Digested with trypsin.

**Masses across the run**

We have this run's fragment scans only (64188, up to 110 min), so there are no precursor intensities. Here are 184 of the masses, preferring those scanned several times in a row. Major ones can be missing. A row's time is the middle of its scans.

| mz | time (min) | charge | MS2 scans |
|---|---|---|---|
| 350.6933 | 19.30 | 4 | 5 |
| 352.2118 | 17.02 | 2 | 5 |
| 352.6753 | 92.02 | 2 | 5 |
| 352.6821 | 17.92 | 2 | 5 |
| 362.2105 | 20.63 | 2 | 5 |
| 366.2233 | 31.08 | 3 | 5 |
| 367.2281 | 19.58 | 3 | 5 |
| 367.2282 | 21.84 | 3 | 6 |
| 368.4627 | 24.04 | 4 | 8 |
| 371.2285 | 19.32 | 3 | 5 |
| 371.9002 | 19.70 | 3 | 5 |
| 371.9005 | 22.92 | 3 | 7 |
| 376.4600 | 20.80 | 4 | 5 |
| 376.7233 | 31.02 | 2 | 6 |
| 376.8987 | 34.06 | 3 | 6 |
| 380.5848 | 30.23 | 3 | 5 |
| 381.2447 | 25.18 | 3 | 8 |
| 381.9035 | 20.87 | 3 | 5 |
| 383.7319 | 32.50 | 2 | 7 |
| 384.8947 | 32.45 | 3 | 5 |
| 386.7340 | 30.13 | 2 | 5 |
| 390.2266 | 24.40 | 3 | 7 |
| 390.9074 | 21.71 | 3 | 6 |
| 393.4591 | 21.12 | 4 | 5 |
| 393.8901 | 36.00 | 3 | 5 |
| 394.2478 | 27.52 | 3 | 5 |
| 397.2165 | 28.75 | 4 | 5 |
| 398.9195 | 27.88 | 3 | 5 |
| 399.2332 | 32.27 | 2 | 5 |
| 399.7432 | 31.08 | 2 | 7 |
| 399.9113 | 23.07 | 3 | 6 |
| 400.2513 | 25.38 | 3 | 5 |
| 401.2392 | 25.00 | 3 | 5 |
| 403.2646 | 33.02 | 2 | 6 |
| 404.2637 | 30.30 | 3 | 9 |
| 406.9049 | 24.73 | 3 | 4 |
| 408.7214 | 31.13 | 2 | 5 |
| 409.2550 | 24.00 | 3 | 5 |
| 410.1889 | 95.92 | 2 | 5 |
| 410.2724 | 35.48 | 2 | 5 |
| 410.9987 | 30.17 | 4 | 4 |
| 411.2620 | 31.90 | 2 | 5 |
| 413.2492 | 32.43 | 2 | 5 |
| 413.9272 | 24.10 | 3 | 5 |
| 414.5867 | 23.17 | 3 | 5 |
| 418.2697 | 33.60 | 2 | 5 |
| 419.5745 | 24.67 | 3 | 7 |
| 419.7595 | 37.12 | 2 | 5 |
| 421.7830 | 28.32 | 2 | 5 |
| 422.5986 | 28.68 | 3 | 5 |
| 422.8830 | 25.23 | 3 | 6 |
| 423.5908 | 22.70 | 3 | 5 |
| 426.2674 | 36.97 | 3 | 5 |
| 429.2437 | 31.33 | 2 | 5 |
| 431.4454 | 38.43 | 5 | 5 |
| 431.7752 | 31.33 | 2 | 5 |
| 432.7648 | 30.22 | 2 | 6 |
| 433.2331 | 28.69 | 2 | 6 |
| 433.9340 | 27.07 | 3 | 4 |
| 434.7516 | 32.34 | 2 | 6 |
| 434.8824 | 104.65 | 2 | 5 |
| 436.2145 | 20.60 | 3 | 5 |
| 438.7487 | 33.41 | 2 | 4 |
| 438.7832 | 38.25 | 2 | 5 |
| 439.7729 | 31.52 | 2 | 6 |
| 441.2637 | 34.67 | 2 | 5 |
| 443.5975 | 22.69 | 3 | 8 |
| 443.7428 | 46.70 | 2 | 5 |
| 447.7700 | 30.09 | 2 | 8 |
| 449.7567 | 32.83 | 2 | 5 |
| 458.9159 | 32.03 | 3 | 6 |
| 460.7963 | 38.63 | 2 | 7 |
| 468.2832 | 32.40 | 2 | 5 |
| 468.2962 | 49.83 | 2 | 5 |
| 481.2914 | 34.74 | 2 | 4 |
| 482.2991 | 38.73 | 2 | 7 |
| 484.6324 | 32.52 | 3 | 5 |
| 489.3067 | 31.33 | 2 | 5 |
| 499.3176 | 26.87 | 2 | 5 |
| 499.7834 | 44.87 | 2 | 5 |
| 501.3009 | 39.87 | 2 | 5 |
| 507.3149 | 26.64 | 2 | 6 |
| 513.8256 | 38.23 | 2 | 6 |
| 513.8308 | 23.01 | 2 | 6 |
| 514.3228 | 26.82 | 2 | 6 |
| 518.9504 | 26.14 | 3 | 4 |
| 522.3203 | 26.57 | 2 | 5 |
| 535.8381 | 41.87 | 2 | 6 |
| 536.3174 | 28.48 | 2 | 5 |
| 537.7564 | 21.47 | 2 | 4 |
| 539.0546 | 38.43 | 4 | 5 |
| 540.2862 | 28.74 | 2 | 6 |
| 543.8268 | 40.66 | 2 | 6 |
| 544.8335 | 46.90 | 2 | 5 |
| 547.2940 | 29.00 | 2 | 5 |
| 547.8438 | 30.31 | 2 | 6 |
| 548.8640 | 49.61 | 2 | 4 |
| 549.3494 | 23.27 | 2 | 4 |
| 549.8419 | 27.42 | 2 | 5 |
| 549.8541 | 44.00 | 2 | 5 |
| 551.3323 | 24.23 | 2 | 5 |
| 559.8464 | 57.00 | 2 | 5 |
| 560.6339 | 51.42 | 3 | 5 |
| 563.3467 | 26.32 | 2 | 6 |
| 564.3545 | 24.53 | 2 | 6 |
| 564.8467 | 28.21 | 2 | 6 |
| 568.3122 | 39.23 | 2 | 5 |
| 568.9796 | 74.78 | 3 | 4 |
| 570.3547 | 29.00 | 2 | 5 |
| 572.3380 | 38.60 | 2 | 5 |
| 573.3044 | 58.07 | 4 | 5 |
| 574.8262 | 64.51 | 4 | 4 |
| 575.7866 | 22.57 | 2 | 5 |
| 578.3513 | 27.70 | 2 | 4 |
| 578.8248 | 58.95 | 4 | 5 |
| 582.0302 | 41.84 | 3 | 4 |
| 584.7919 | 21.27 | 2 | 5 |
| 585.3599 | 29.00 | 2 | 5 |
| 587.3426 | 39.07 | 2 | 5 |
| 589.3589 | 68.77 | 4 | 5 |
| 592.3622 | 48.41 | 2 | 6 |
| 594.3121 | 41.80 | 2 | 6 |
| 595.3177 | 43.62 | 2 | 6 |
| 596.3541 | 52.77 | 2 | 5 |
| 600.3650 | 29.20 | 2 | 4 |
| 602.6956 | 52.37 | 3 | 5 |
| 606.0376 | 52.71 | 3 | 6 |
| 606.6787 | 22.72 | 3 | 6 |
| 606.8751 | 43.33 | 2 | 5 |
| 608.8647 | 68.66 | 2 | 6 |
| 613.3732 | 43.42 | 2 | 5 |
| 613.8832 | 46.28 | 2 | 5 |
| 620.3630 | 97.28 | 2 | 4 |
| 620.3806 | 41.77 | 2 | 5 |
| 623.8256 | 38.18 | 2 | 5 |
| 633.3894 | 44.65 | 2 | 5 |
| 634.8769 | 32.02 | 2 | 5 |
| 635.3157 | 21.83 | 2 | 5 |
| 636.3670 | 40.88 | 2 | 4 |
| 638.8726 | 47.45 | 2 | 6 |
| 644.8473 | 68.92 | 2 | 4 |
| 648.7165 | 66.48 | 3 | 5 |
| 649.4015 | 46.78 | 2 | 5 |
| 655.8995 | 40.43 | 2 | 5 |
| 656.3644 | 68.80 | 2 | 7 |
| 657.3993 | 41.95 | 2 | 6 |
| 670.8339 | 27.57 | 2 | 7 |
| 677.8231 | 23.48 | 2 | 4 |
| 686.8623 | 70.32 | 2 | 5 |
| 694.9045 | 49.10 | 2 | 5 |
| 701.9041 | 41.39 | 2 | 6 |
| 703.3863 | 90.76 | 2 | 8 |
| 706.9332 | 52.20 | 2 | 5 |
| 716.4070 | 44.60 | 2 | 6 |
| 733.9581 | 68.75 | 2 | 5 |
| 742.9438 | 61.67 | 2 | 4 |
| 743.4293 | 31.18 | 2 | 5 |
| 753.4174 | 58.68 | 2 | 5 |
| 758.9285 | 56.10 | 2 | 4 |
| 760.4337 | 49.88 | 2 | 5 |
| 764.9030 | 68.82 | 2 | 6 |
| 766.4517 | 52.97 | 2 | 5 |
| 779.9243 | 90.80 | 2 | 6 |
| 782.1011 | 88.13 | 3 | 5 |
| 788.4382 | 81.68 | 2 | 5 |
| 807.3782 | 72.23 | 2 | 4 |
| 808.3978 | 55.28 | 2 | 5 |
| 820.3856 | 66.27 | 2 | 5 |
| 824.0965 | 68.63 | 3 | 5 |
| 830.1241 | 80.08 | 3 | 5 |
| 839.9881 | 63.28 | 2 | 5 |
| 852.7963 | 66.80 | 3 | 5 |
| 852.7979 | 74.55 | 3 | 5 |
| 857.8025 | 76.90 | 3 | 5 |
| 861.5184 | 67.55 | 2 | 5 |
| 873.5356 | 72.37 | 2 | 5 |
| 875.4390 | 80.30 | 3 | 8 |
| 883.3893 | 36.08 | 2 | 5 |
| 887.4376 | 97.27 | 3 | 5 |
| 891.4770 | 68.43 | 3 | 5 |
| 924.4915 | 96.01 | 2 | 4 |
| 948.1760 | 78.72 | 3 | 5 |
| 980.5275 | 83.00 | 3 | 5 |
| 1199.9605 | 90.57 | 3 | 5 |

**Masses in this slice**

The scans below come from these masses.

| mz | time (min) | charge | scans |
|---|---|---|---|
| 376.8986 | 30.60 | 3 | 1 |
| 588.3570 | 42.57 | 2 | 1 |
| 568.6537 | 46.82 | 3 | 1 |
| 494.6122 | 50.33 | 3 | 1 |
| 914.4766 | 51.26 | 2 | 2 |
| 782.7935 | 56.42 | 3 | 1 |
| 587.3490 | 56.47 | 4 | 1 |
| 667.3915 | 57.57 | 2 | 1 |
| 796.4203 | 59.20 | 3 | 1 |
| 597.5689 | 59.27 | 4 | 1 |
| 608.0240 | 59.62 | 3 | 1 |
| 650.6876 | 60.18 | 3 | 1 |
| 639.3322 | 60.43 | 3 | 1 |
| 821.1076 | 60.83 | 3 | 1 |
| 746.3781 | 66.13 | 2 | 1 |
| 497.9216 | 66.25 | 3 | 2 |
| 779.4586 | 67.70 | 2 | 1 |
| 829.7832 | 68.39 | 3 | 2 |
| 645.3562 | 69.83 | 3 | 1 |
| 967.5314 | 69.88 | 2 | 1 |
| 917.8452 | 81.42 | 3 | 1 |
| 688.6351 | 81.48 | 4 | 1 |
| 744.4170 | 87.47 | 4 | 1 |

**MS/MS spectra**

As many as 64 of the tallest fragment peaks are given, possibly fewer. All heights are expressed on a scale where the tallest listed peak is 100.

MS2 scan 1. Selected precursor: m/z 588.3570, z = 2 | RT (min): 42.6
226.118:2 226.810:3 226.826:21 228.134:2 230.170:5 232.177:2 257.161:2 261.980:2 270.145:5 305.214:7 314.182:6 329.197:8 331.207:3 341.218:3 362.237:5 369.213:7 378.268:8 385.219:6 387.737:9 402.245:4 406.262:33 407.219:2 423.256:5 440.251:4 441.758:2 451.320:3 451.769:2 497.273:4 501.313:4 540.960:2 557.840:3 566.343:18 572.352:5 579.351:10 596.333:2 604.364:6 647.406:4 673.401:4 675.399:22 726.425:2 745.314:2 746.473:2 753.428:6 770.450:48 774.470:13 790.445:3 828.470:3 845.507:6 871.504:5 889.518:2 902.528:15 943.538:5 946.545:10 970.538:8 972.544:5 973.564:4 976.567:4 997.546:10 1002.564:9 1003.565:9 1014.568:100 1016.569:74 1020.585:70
Peptide candidates:
* (+304.21)-TPTAVAGVR - 99%
Matched peaks:
228.13 → VAG internal
257.16 → y2-NH3
270.15 → PTA internal
305.21 → tag ion
314.18 → y3-NH3
331.21 → y3
369.21 → PTAV internal
378.27 → a1
385.22 → y4-NH3
402.25 → y4
406.26 → b1
440.25 → PTAVA internal
497.27 → PTAVAG internal
501.31 → y5
572.35 → y6
579.35 → precursor-H2O^2+
604.36 → b3
647.41 → a4
673.40 → y7
675.40 → b4
746.47 → a5
753.43 → y8-NH3
770.45 → y8
774.47 → b5
845.51 → b6
902.53 → b7

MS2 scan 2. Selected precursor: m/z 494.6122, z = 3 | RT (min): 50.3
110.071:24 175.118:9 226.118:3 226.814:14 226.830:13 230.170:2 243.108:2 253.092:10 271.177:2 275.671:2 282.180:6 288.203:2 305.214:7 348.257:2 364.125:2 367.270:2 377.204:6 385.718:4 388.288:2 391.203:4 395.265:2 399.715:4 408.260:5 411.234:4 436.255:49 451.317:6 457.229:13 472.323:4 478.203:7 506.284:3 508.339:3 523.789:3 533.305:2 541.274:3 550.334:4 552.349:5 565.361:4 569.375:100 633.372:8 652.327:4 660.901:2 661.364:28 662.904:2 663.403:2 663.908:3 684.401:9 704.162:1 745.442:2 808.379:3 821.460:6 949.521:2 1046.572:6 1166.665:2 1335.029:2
Peptide candidates:
* (+304.21)-MPQHDPALLR - 99%
Matched peaks:
110.07 → imm H
175.12 → y1
226.12 → PQ internal
253.09 → HD internal
271.18 → y2-NH3
282.18 → PAL internal
288.20 → y2
305.21 → tag ion
391.20 → b4-NH3^2+
395.27 → PALL internal
399.72 → b4^2+
408.26 → a1
411.23 → y7^2+
436.26 → b1
457.23 → b5^2+
472.32 → y4
478.20 → PQHD internal
523.79 → y9^2+
533.31 → b2
541.27 → b7^2+
552.35 → y5-NH3
569.38 → y5
633.37 → a3
661.36 → b3
684.40 → y6
821.46 → y7
949.52 → y8
1046.57 → y9

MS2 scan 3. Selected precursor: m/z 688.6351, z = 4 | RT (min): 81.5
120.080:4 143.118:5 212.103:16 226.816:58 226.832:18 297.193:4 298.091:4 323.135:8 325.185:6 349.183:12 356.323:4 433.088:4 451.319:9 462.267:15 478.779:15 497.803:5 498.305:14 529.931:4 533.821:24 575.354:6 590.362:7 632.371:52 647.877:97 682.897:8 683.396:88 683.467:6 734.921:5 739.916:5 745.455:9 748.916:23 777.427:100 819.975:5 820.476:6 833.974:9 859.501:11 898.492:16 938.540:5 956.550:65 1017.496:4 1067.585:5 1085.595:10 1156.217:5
Peptide candidates:
* (+304.21)-EK(+304.21)EALDAMGIEPNIGLISSR - 99%
Matched peaks:
212.10 → PN internal
325.19 → PNI internal
349.18 → y3
462.27 → y4
478.78 → y9^2+
498.31 → b3^2+
533.82 → b4^2+
575.35 → y5
590.36 → b5^2+
632.37 → y6
647.88 → b6^2+
683.40 → b7^2+
739.92 → b8-H2O^2+
745.46 → y7
748.92 → b8^2+
777.43 → b9^2+
833.97 → b10^2+
859.50 → y8
898.49 → b11^2+
938.54 → y9-H2O
956.55 → y9
1067.59 → y10-H2O
1085.60 → y10

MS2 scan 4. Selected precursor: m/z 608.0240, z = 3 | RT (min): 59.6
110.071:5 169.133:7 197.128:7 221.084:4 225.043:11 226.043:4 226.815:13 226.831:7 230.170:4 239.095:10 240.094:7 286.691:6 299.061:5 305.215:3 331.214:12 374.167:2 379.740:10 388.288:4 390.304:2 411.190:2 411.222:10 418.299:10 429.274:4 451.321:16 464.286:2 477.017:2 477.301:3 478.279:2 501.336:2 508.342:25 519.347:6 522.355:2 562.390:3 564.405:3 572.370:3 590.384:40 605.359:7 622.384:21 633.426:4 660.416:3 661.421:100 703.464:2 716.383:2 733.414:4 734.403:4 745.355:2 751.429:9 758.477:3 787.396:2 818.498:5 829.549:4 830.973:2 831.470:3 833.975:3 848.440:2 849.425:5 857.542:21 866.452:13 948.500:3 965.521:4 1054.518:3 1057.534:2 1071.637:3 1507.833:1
Peptide candidates:
* (+304.21)-ITAAPVVDENGK(+304.21) - 99%
Matched peaks:
169.13 → PV-CO internal
197.13 → PV internal
305.22 → tag ion
390.30 → a1
411.22 → PVVD internal
418.30 → b1
451.32 → y1
501.34 → b2-H2O
508.34 → y2
519.35 → b2
562.39 → a3
572.37 → b3-H2O
590.38 → b3
605.36 → y3-NH3
622.38 → y3
633.43 → a4
661.42 → b4
733.41 → y4-H2O
734.40 → y4-NH3
751.43 → y4
758.48 → b5
829.55 → a6
848.44 → y5-H2O
849.43 → y5-NH3
857.54 → b6
866.45 → y5
948.50 → y6-NH3
965.52 → y6
1071.64 → b8

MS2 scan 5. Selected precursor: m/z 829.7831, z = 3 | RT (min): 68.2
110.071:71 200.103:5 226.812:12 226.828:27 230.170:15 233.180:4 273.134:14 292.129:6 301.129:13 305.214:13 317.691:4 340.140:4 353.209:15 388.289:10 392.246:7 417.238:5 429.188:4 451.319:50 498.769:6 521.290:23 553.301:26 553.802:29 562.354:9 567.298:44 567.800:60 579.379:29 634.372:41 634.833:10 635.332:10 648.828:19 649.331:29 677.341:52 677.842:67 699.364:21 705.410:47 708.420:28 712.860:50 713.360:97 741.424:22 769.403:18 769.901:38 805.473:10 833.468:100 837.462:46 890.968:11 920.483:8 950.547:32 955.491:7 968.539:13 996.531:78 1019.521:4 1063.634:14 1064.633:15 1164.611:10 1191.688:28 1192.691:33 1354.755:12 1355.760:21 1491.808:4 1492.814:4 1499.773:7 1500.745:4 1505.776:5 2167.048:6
Peptide candidates:
* (+304.21)-SELAQYHYGALLEEQK(+304.21) - 99%
Matched peaks:
110.07 → imm H
200.10 → AQ internal
273.13 → YH-CO internal
292.13 → QY internal
301.13 → YH internal
305.21 → tag ion
392.25 → b1
429.19 → QYH internal
451.32 → y1
521.29 → b2
562.35 → y2-NH3
567.30 → b7^2+
567.80 → b7^2+ isotope
579.38 → y2
634.37 → b3
648.83 → b8^2+
649.33 → b8^2+ isotope
677.34 → b9^2+
677.84 → b9^2+ isotope
705.41 → b4
708.42 → y3
712.86 → b10^2+
769.40 → b11^2+
805.47 → a5
833.47 → b5
837.46 → y4
950.55 → y5
968.54 → a6
996.53 → b6
1063.63 → y6
1064.63 → y6 isotope
1191.69 → y8
1192.69 → y8 isotope
1354.76 → y9
1491.81 → y10
1492.81 → y10 isotope

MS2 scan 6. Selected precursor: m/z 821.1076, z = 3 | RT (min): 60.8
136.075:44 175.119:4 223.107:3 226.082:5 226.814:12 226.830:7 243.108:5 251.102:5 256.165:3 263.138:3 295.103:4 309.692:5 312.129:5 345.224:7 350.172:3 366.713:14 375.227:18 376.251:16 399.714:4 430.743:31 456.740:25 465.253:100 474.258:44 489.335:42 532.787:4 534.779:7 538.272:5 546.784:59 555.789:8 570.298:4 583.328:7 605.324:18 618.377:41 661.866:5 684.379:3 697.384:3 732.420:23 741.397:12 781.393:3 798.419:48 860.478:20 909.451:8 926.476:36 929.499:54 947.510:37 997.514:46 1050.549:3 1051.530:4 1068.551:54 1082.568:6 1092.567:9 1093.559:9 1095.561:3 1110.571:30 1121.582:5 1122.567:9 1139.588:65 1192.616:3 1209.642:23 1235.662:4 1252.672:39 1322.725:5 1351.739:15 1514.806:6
Peptide candidates:
* (+304.21)-AIENQSYVIAAAQGGTHTGLR - 99%
Matched peaks:
136.08 → imm Y
175.12 → y1
223.11 → SY-CO internal
243.11 → NQ internal
251.10 → SY internal
256.17 → IAA internal
263.14 → YV internal
345.22 → y3
350.17 → SYV internal
376.25 → b1
399.71 → y8^2+
489.34 → b2
534.78 → y11^2+
570.30 → y12^2+
583.33 → y5
618.38 → b3
684.38 → y6
732.42 → b4
741.40 → y7
781.39 → y8-NH3
798.42 → y8
860.48 → b5
909.45 → y9-NH3
926.48 → y9
929.50 → b6-H2O
947.51 → b6
997.51 → y10
1050.55 → y11-H2O
1051.53 → y11-NH3
1068.55 → y11
1092.57 → b7-H2O
1110.57 → b7
1121.58 → y12-H2O
1122.57 → y12-NH3
1139.59 → y12
1192.62 → b8-NH3
1209.64 → b8
1252.67 → y13
1322.73 → b9
1351.74 → y14
1514.81 → y15

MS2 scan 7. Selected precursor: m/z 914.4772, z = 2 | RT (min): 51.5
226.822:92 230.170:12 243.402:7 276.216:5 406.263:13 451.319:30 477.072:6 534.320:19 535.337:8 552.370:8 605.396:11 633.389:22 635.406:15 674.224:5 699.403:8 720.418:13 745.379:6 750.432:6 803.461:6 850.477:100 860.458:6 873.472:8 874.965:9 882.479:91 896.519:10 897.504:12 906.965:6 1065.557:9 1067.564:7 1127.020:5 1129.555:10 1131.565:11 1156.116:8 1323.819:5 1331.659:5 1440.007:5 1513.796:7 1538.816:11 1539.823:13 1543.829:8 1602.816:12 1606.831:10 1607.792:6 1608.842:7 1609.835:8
Peptide candidates:
* (+304.21)-TQVSM(+15.99)FDM(+15.99)TK(+304.21) - 99%
Matched peaks:
406.26 → b1
451.32 → y1
534.32 → b2
535.34 → y2-NH3
552.37 → y2
605.40 → a3
633.39 → b3
635.41 → y3-CH4SO
699.40 → y3
720.42 → b4
750.43 → y4-CH4SO
803.46 → b5-CH4SO
882.48 → precursor-CH4SO^2+
897.50 → y5-CH4SO
1065.56 → b7-CH4SO
1129.56 → b7
1131.57 → y7-CH4SO

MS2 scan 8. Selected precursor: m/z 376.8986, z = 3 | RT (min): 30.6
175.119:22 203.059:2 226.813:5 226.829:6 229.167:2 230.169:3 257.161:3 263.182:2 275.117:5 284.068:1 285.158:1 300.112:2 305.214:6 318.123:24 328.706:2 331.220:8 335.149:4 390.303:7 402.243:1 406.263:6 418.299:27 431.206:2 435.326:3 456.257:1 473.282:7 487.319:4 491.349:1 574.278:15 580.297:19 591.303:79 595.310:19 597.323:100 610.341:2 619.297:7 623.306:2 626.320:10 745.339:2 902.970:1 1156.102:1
Peptide candidates:
* (+304.21)-TIHAQVR - 90%
Matched peaks:
175.12 → y1
257.16 → y2-NH3
305.21 → tag ion
328.71 → b3^2+
402.24 → y3
406.26 → b1
456.26 → y4-NH3
473.28 → y4
491.35 → a2
610.34 → y5

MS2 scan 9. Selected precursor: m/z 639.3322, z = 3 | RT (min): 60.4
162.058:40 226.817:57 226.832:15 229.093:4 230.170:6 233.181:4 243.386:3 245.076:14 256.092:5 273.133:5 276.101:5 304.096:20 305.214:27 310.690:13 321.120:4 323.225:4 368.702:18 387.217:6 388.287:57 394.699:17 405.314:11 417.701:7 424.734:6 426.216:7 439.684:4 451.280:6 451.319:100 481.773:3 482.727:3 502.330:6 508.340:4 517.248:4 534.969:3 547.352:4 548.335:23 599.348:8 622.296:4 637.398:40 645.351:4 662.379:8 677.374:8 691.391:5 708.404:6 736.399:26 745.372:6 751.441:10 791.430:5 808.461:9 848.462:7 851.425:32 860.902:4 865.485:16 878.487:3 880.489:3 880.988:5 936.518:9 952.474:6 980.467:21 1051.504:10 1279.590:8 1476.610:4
Peptide candidates:
* (+42.01)-M(+15.99)NK(+304.21)DEAGGNWK(+304.21) - 99%
Matched peaks:
162.06 → a1
229.09 → GGN internal
245.08 → DE internal
276.10 → a2
304.10 → b2
305.21 → tag ion
310.69 → y2-NH3^2+
368.70 → b3^2+
417.70 → b4-NH3^2+
424.73 → y5-NH3^2+
426.22 → b4^2+
451.32 → y1
517.25 → b6-H2O^2+
547.35 → NK(+304.21) internal
548.34 → K(+304.21)D internal
637.40 → y2
662.38 → NK(+304.21)D internal
677.37 → K(+304.21)DE internal
708.40 → a3
736.40 → b3
751.44 → y3
791.43 → y4-NH3
808.46 → y4
848.46 → y5-NH3
851.43 → b4
865.49 → y5
936.52 → y6
952.47 → a5
980.47 → b5
1051.50 → b6
1279.59 → b9

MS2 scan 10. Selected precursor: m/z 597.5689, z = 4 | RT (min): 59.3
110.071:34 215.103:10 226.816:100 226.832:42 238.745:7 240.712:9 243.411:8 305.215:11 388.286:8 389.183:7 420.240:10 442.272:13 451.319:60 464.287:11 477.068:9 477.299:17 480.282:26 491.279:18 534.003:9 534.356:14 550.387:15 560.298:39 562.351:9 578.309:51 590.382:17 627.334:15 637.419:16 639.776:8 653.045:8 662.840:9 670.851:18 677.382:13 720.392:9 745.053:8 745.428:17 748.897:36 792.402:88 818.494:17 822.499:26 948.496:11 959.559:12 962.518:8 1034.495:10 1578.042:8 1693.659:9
Peptide candidates:
* (+304.21)-DASVDVGVSYMHGQSVK(+304.21) - 99%
Matched peaks:
110.07 → imm H
215.10 → VD internal
305.22 → tag ion
420.24 → b1
451.32 → y1
480.28 → y6^2+
491.28 → b2
550.39 → y2
560.30 → b3-H2O
578.31 → b3
627.33 → y8^2+
637.42 → y3
670.85 → y9^2+
677.38 → b4
720.39 → y10^2+
748.90 → y11^2+
792.40 → b5
822.50 → y5
948.50 → b7
959.56 → y6

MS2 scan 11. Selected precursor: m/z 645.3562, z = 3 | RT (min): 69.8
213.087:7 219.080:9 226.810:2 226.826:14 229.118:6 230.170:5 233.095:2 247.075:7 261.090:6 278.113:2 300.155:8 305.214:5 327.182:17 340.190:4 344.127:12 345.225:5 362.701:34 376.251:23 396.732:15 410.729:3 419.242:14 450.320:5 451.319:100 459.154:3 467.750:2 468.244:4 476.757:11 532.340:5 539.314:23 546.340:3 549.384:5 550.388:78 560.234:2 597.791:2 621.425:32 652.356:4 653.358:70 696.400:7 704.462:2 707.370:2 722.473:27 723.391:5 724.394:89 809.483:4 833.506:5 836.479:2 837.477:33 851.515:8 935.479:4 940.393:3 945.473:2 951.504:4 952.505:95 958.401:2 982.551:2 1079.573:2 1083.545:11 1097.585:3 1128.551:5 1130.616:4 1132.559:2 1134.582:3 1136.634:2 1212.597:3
Peptide candidates:
* (+304.21)-AYNALDMETAVK(+304.21) - 99%
Matched peaks:
219.08 → DM-CO internal
229.12 → LD internal
233.10 → ME-CO internal
247.08 → DM internal
261.09 → ME internal
278.11 → YN internal
300.16 → ALD internal
305.21 → tag ion
376.25 → b1
451.32 → y1
539.31 → b2
550.39 → y2
621.43 → y3
653.36 → b3
696.40 → a4
704.46 → y4-H2O
707.37 → b4-NH3
722.47 → y4
724.39 → b4
809.48 → a5
833.51 → y5-H2O
837.48 → b5
851.52 → y5
935.48 → b6-NH3
952.51 → b6
982.55 → y6
1079.57 → y7-H2O
1083.55 → b7
1097.59 → y7
1212.60 → b8

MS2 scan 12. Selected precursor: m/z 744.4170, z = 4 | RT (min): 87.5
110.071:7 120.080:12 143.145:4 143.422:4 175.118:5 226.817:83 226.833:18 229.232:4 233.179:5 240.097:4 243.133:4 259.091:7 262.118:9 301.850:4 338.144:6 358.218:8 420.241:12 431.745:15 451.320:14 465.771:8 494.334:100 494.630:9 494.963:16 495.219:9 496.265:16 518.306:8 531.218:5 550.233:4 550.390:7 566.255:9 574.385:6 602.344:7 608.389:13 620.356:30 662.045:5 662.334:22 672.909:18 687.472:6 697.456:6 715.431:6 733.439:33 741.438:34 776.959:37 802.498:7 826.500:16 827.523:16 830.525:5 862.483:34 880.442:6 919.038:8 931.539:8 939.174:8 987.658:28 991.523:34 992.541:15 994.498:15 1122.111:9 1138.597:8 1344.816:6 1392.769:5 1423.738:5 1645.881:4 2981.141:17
Peptide candidates:
* (+304.21)-DVTIEEFNAVAHELDPIVAK(+304.21)R - 99%
Matched peaks:
110.07 → imm H
120.08 → imm F
175.12 → y1
243.13 → IE internal
259.09 → EE internal
262.12 → FN internal
338.14 → AHE internal
420.24 → b1
494.33 → y6^2+
494.63 → y10^3+
495.22 → HELD internal
518.31 → y11^3+
602.34 → b3-H2O
608.39 → y8^2+
620.36 → b3
662.05 → y15^3+
672.91 → y9^2+
715.43 → b4-H2O
733.44 → b4
741.44 → y10^2+
776.96 → y11^2+
826.50 → y12^2+
862.48 → b5
880.44 → b13^2+
919.04 → y14^2+
987.66 → y6
991.52 → b6
994.50 → b15^2+
1138.60 → b7
1344.82 → y9

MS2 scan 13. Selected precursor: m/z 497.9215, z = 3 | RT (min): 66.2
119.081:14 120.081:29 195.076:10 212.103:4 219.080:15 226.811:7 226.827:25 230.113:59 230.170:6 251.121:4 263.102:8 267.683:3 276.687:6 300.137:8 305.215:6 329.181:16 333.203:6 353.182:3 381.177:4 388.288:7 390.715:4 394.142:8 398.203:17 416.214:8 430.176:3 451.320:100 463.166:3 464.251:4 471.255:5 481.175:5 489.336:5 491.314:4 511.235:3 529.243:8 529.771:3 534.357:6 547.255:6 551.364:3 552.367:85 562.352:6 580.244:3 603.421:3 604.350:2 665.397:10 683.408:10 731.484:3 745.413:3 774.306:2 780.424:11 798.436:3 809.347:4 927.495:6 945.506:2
Peptide candidates:
* TQVSMFDMTK(+304.21) - 99%
Matched peaks:
120.08 → imm F
212.10 → b2-H2O
219.08 → SM internal
230.11 → b2
263.10 → FD internal
267.68 → y2-H2O^2+
276.69 → y2^2+
305.22 → tag ion
329.18 → b3
333.20 → y3-H2O^2+
390.72 → y4-H2O^2+
394.14 → MFD internal
398.20 → b4-H2O
416.21 → b4
451.32 → y1
464.25 → y5-H2O^2+
481.18 → SMFD internal
529.24 → b5-H2O
529.77 → y6-H2O^2+
534.36 → y2-H2O
547.26 → b5
552.37 → y2
665.40 → y3-H2O
683.41 → y3
780.42 → y4-H2O
798.44 → y4
809.35 → b7
927.50 → y5-H2O
945.51 → y5

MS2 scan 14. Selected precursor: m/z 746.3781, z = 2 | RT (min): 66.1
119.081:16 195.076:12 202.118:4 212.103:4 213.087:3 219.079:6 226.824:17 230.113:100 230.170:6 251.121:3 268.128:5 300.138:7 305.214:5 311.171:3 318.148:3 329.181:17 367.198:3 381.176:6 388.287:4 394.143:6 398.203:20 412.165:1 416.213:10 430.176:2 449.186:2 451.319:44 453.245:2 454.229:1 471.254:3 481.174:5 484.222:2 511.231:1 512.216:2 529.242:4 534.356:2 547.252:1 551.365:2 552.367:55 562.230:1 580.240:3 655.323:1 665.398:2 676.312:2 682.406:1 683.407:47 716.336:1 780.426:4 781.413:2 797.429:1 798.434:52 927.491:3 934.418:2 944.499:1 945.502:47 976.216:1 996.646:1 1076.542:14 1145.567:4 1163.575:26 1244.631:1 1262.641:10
The same neutral mass as scan 13, at another charge and at about the same time. Recurring here: that scan's b3, b4, b5, y1, y2, y3, y4 and y5.
Peptide candidates:
* TQVSMFDMTK(+304.21) - 99%
Matched peaks:
202.12 → a2
212.10 → b2-H2O
213.09 → b2-NH3
219.08 → SM internal
230.11 → b2
300.14 → VSM-H2O internal
305.21 → tag ion
311.17 → b3-H2O
318.15 → VSM internal
329.18 → b3
394.14 → MFD internal
398.20 → b4-H2O
416.21 → b4
451.32 → y1
481.17 → SMFD internal
529.24 → b5-H2O
534.36 → y2-H2O
547.25 → b5
552.37 → y2
665.40 → y3-H2O
676.31 → b6-H2O
683.41 → y3
780.43 → y4-H2O
781.41 → y4-NH3
798.43 → y4
927.49 → y5-H2O
945.50 → y5
1076.54 → y6
1145.57 → y7-H2O
1163.58 → y7
1244.63 → y8-H2O
1262.64 → y8

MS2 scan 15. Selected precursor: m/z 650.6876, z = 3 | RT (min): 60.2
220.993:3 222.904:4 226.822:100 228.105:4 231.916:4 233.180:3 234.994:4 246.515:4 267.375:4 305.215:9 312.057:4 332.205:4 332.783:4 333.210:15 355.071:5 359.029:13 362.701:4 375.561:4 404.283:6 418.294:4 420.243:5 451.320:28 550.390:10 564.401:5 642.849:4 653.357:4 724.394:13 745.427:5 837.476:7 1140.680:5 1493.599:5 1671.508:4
Against scan 11, the neutral mass is about 15.99 Da heavier. Recurring here: scan 11's b3, b4, b5, y1 and y2.
Peptide candidates:
* (+304.21)-AYNALDM(+15.99)ETAVK(+304.21) - 90%
Matched peaks:
305.22 → tag ion
451.32 → y1
550.39 → y2
653.36 → b3
724.39 → b4
837.48 → b5

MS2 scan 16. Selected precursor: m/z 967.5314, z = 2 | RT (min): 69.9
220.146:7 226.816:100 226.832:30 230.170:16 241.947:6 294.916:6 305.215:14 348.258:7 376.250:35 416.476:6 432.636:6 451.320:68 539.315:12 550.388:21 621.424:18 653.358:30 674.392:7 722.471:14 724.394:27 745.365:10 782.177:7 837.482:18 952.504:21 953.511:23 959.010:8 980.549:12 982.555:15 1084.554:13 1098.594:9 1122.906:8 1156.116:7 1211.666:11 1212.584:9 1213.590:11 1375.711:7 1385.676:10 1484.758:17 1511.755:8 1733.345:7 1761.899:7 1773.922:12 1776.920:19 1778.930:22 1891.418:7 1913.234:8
Same neutral mass as scan 11, in a different charge state and at about the same time. The peaks in common include scan 11's b5, b6, b8, y1, y2, y3, y4 and y6.
Peptide candidates:
* (+304.21)-AYNALDMETAVK(+304.21) - 99%
Matched peaks:
305.22 → tag ion
348.26 → a1
376.25 → b1
451.32 → y1
539.32 → b2
550.39 → y2
621.42 → y3
653.36 → b3
722.47 → y4
724.39 → b4
837.48 → b5
952.50 → b6
953.51 → b6 isotope
959.01 → precursor-NH3^2+
982.56 → y6
1212.58 → b8
1213.59 → b8 isotope

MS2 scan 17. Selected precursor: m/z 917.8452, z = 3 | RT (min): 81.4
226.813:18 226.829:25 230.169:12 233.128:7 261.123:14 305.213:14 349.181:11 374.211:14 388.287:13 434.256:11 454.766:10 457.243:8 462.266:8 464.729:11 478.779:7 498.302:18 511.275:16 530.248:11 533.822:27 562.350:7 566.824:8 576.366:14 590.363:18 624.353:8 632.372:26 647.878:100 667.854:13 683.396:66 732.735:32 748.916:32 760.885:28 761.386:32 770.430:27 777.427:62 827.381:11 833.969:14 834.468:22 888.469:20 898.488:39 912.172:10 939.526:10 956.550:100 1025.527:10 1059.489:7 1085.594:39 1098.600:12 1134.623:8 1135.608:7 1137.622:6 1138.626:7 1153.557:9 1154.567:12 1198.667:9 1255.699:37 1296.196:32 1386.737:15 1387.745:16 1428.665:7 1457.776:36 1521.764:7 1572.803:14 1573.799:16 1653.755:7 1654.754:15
Same neutral mass as scan 3, at another charge and at about the same time. Recurring here: that scan's b10^2+, b11^2+, y3, y4, y6, y9, y9^2+ and y10.
Peptide candidates:
* (+304.21)-EK(+304.21)EALDAMGIEPNIGLISSR - 99%
Matched peaks:
305.21 → tag ion
349.18 → y3
434.26 → b1
462.27 → y4
478.78 → y9^2+
498.30 → b3^2+
533.82 → b4^2+
562.35 → K(+304.21)E internal
590.36 → b5^2+
632.37 → y6
647.88 → b6^2+
683.40 → b7^2+
748.92 → b8^2+
777.43 → b9^2+
833.97 → b10^2+
834.47 → b10^2+ isotope
898.49 → b11^2+
912.17 → precursor-NH3^3+
939.53 → y9-NH3
956.55 → y9
1085.59 → y10
1198.67 → y11
1255.70 → y12
1386.74 → y13
1387.75 → y13 isotope
1457.78 → y14
1572.80 → y15
1573.80 → y15 isotope
Apparently also in the isolation window: (+304.21)-DRFNVPVSDADIEK(+304.21)LPYITFPEGSEEHTYLHAQR, 5+, precursor 917.28. Ions: y3 374.21, y4 511.28, y5 624.35, y7 888.47, y8 1025.53, y9 1154.57, y14 1653.76

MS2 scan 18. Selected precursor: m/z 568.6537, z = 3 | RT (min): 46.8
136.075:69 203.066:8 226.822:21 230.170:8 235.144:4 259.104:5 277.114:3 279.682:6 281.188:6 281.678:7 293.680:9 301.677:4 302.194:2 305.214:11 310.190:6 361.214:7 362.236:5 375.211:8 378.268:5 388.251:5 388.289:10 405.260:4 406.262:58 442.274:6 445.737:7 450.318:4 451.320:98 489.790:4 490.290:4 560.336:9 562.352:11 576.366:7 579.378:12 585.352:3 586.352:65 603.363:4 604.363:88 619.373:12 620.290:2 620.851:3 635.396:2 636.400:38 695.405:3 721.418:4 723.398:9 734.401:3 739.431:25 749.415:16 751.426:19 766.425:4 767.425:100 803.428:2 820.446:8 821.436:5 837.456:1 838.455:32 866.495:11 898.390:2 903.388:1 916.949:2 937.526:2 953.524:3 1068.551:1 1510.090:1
Peptide candidates:
* (+304.21)-TPTYVSDGQK(+304.21) - 99%
Matched peaks:
136.08 → imm Y
203.07 → SD internal
281.68 → y2-NH3^2+
305.21 → tag ion
310.19 → y3-NH3^2+
378.27 → a1
406.26 → b1
451.32 → y1
562.35 → y2-NH3
576.37 → a3
579.38 → y2
586.35 → b3-H2O
604.36 → b3
619.37 → y3-NH3
636.40 → y3
734.40 → y4-NH3
739.43 → a4
749.42 → b4-H2O
751.43 → y4
767.43 → b4
820.45 → y5-H2O
821.44 → y5-NH3
838.46 → y5
866.50 → b5
937.53 → y6
953.52 → b6
1068.55 → b7

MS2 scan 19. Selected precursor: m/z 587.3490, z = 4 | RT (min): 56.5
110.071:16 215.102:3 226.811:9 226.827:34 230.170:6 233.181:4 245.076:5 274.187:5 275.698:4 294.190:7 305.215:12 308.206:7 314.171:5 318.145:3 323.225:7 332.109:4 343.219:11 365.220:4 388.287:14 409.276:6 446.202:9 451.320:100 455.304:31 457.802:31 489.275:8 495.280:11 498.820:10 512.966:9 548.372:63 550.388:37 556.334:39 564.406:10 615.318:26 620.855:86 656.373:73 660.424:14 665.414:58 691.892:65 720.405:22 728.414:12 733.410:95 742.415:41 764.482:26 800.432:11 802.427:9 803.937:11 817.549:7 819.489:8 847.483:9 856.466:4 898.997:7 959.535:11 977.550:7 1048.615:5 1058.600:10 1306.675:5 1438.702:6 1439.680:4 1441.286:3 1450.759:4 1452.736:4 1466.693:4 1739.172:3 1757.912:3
Peptide candidates:
* (+304.21)-TAK(+304.21)SDEAATVVDVK(+304.21) - 99%
Matched peaks:
215.10 → VD internal
245.08 → DE internal
275.70 → y2^2+
305.22 → tag ion
314.17 → VVD internal
332.11 → SDE internal
451.32 → y1
455.30 → b3^2+
498.82 → b4^2+
550.39 → y2
556.33 → b5^2+
620.86 → b6^2+
656.37 → b7^2+
665.41 → y3
691.89 → b8^2+
733.41 → b9-H2O^2+
742.42 → b9^2+
764.48 → y4
899.00 → b12^2+

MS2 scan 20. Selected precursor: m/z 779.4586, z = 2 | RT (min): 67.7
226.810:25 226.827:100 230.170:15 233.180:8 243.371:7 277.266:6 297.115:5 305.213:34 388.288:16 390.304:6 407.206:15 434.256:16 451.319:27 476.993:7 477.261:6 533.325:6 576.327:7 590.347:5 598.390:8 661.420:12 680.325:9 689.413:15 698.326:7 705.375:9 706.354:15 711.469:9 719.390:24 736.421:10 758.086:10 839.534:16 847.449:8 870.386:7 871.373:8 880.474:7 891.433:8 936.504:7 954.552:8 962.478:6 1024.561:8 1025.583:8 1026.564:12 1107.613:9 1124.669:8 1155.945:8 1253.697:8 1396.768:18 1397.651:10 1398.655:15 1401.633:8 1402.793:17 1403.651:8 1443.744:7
Peptide candidates:
* (+304.21)-EGLN(+0.98)QIFK(+304.21) - 50%
* (+304.21)-EGLN(+0.98)QLFK(+304.21) - 50%
Matched peaks for the first candidate:
305.21 → tag ion
434.26 → b1
451.32 → y1
598.39 → y2
711.47 → y3
719.39 → b4
839.53 → y4
847.45 → b5
954.55 → y5
1107.61 → b7
1124.67 → y7

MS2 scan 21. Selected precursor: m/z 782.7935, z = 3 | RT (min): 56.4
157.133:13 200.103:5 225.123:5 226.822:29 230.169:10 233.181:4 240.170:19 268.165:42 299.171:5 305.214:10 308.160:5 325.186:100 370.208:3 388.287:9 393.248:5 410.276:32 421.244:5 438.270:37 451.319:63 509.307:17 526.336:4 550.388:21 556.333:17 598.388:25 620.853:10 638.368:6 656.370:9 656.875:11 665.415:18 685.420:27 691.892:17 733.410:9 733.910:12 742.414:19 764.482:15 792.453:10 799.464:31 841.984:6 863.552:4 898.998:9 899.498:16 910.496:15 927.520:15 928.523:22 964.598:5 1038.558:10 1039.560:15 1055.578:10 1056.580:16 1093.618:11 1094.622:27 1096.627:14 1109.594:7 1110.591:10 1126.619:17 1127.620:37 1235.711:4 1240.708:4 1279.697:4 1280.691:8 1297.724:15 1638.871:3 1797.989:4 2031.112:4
Same neutral mass as scan 19, in a different charge state and at about the same time. Recurring here: that scan's b7^2+, b8^2+, b9^2+, b12^2+, y1, y2, y3 and y4.
Peptide candidates:
* (+304.21)-TAK(+304.21)SDEAATVVDVK(+304.21) - 99%
Matched peaks:
305.21 → tag ion
451.32 → y1
550.39 → y2
556.33 → b5^2+
620.85 → b6^2+
656.37 → b7^2+
656.88 → b7^2+ isotope
665.42 → y3
691.89 → b8^2+
733.41 → b9-H2O^2+
733.91 → b9-H2O^2+ isotope
742.41 → b9^2+
764.48 → y4
863.55 → y5
899.00 → b12^2+
899.50 → b12^2+ isotope
964.60 → y6
1094.62 → b5-NH3
1235.71 → y9
1240.71 → b6

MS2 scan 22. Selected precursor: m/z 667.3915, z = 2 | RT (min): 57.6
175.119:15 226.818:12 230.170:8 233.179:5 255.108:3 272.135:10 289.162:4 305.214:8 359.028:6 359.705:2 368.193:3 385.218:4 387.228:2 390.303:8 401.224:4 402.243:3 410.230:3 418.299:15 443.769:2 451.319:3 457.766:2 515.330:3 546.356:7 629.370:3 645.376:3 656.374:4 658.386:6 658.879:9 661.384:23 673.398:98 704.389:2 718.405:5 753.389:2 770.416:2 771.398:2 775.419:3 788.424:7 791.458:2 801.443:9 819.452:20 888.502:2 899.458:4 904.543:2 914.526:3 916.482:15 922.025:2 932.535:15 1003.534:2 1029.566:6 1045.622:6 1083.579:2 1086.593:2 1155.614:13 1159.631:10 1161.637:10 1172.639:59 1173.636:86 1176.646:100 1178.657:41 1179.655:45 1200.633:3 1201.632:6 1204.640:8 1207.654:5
Peptide candidates:
* (+304.21)-LQDGTLLNR - 99%
Matched peaks:
175.12 → y1
272.14 → y2-NH3
289.16 → y2
305.21 → tag ion
385.22 → y3-NH3
390.30 → a1
402.24 → y3
418.30 → b1
515.33 → y4
546.36 → b2
656.37 → y6-NH3
658.39 → precursor-H2O^2+
658.88 → precursor-NH3^2+
661.38 → b3
673.40 → y6
718.41 → b4
770.42 → y7-H2O
771.40 → y7-NH3
788.42 → y7
791.46 → a5
801.44 → b5-H2O
819.45 → b5
899.46 → y8-NH3
904.54 → a6
914.53 → b6-H2O
916.48 → y8
932.54 → b6
1045.62 → b7

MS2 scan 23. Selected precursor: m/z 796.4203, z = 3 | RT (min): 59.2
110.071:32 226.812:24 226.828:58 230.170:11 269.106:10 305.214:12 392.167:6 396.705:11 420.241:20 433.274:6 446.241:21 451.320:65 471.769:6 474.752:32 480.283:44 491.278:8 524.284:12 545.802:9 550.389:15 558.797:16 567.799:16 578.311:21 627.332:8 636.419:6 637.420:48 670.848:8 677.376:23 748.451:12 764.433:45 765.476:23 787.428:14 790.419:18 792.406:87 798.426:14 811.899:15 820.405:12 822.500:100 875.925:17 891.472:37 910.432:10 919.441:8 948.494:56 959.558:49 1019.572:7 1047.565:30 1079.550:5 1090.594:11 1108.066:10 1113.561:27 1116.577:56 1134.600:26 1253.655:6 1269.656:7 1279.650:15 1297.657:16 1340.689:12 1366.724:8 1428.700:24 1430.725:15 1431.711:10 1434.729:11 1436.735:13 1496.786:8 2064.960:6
The same neutral mass as scan 10, in a different charge state and at about the same time. Recurring here: that scan's y1, y2, y3, y5, y6, y6^2+, y8^2+ and y9^2+.
Peptide candidates:
* (+304.21)-DASVDVGVSYMHGQSVK(+304.21) - 99%
Matched peaks:
110.07 → imm H
269.11 → MH internal
305.21 → tag ion
420.24 → b1
451.32 → y1
471.77 → y6-NH3^2+
480.28 → y6^2+
491.28 → b2
545.80 → y7^2+
550.39 → y2
578.31 → b3
627.33 → y8^2+
637.42 → y3
670.85 → y9^2+
677.38 → b4
748.45 → y4-NH3
765.48 → y4
790.42 → precursor-H2O^3+
792.41 → b5
798.43 → y12^2+
811.90 → b13^2+
822.50 → y5
875.93 → b14^2+
891.47 → b6
910.43 → b15-H2O^2+
919.44 → b15^2+
948.49 → b7
959.56 → y6
1019.57 → a8
1047.57 → b8
1090.59 → y7
1116.58 → b9-H2O
1134.60 → b9
1253.66 → y8
1269.66 → a10
1279.65 → b10-H2O
1297.66 → b10
1340.69 → y9
1428.70 → b11
1496.79 → y11

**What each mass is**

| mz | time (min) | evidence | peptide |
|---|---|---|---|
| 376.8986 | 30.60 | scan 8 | (+304.21)-TIHAQVR |
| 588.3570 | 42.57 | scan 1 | (+304.21)-TPTAVAGVR |
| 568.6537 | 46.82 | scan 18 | (+304.21)-TPTYVSDGQK(+304.21) |
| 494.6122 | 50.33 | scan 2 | (+304.21)-MPQHDPALLR |
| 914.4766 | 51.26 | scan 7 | (+304.21)-TQVSM(+15.99)FDM(+15.99)TK(+304.21) |
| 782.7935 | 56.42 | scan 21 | (+304.21)-TAK(+304.21)SDEAATVVDVK(+304.21) |
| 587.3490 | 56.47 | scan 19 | (+304.21)-TAK(+304.21)SDEAATVVDVK(+304.21) |
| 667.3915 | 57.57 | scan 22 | (+304.21)-LQDGTLLNR |
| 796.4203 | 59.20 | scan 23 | (+304.21)-DASVDVGVSYMHGQSVK(+304.21) |
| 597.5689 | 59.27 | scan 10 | (+304.21)-DASVDVGVSYMHGQSVK(+304.21) |
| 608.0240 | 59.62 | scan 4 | (+304.21)-ITAAPVVDENGK(+304.21) |
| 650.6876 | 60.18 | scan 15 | (+304.21)-AYNALDM(+15.99)ETAVK(+304.21) |
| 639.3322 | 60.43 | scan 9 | (+42.01)-M(+15.99)NK(+304.21)DEAGGNWK(+304.21) |
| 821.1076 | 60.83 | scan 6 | (+304.21)-AIENQSYVIAAAQGGTHTGLR |
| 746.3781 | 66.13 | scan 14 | TQVSMFDMTK(+304.21) |
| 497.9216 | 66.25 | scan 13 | TQVSMFDMTK(+304.21) |
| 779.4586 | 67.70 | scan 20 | (+304.21)-EGLN(+0.98)QIFK(+304.21) (I or L uncertain) |
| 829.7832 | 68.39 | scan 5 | (+304.21)-SELAQYHYGALLEEQK(+304.21) |
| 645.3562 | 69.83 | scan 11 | (+304.21)-AYNALDMETAVK(+304.21) |
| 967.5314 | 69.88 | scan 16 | (+304.21)-AYNALDMETAVK(+304.21) |
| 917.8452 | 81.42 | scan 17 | (+304.21)-EK(+304.21)EALDAMGIEPNIGLISSR |
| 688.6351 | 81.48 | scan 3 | (+304.21)-EK(+304.21)EALDAMGIEPNIGLISSR |
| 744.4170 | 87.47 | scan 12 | (+304.21)-DVTIEEFNAVAHELDPIVAK(+304.21)R |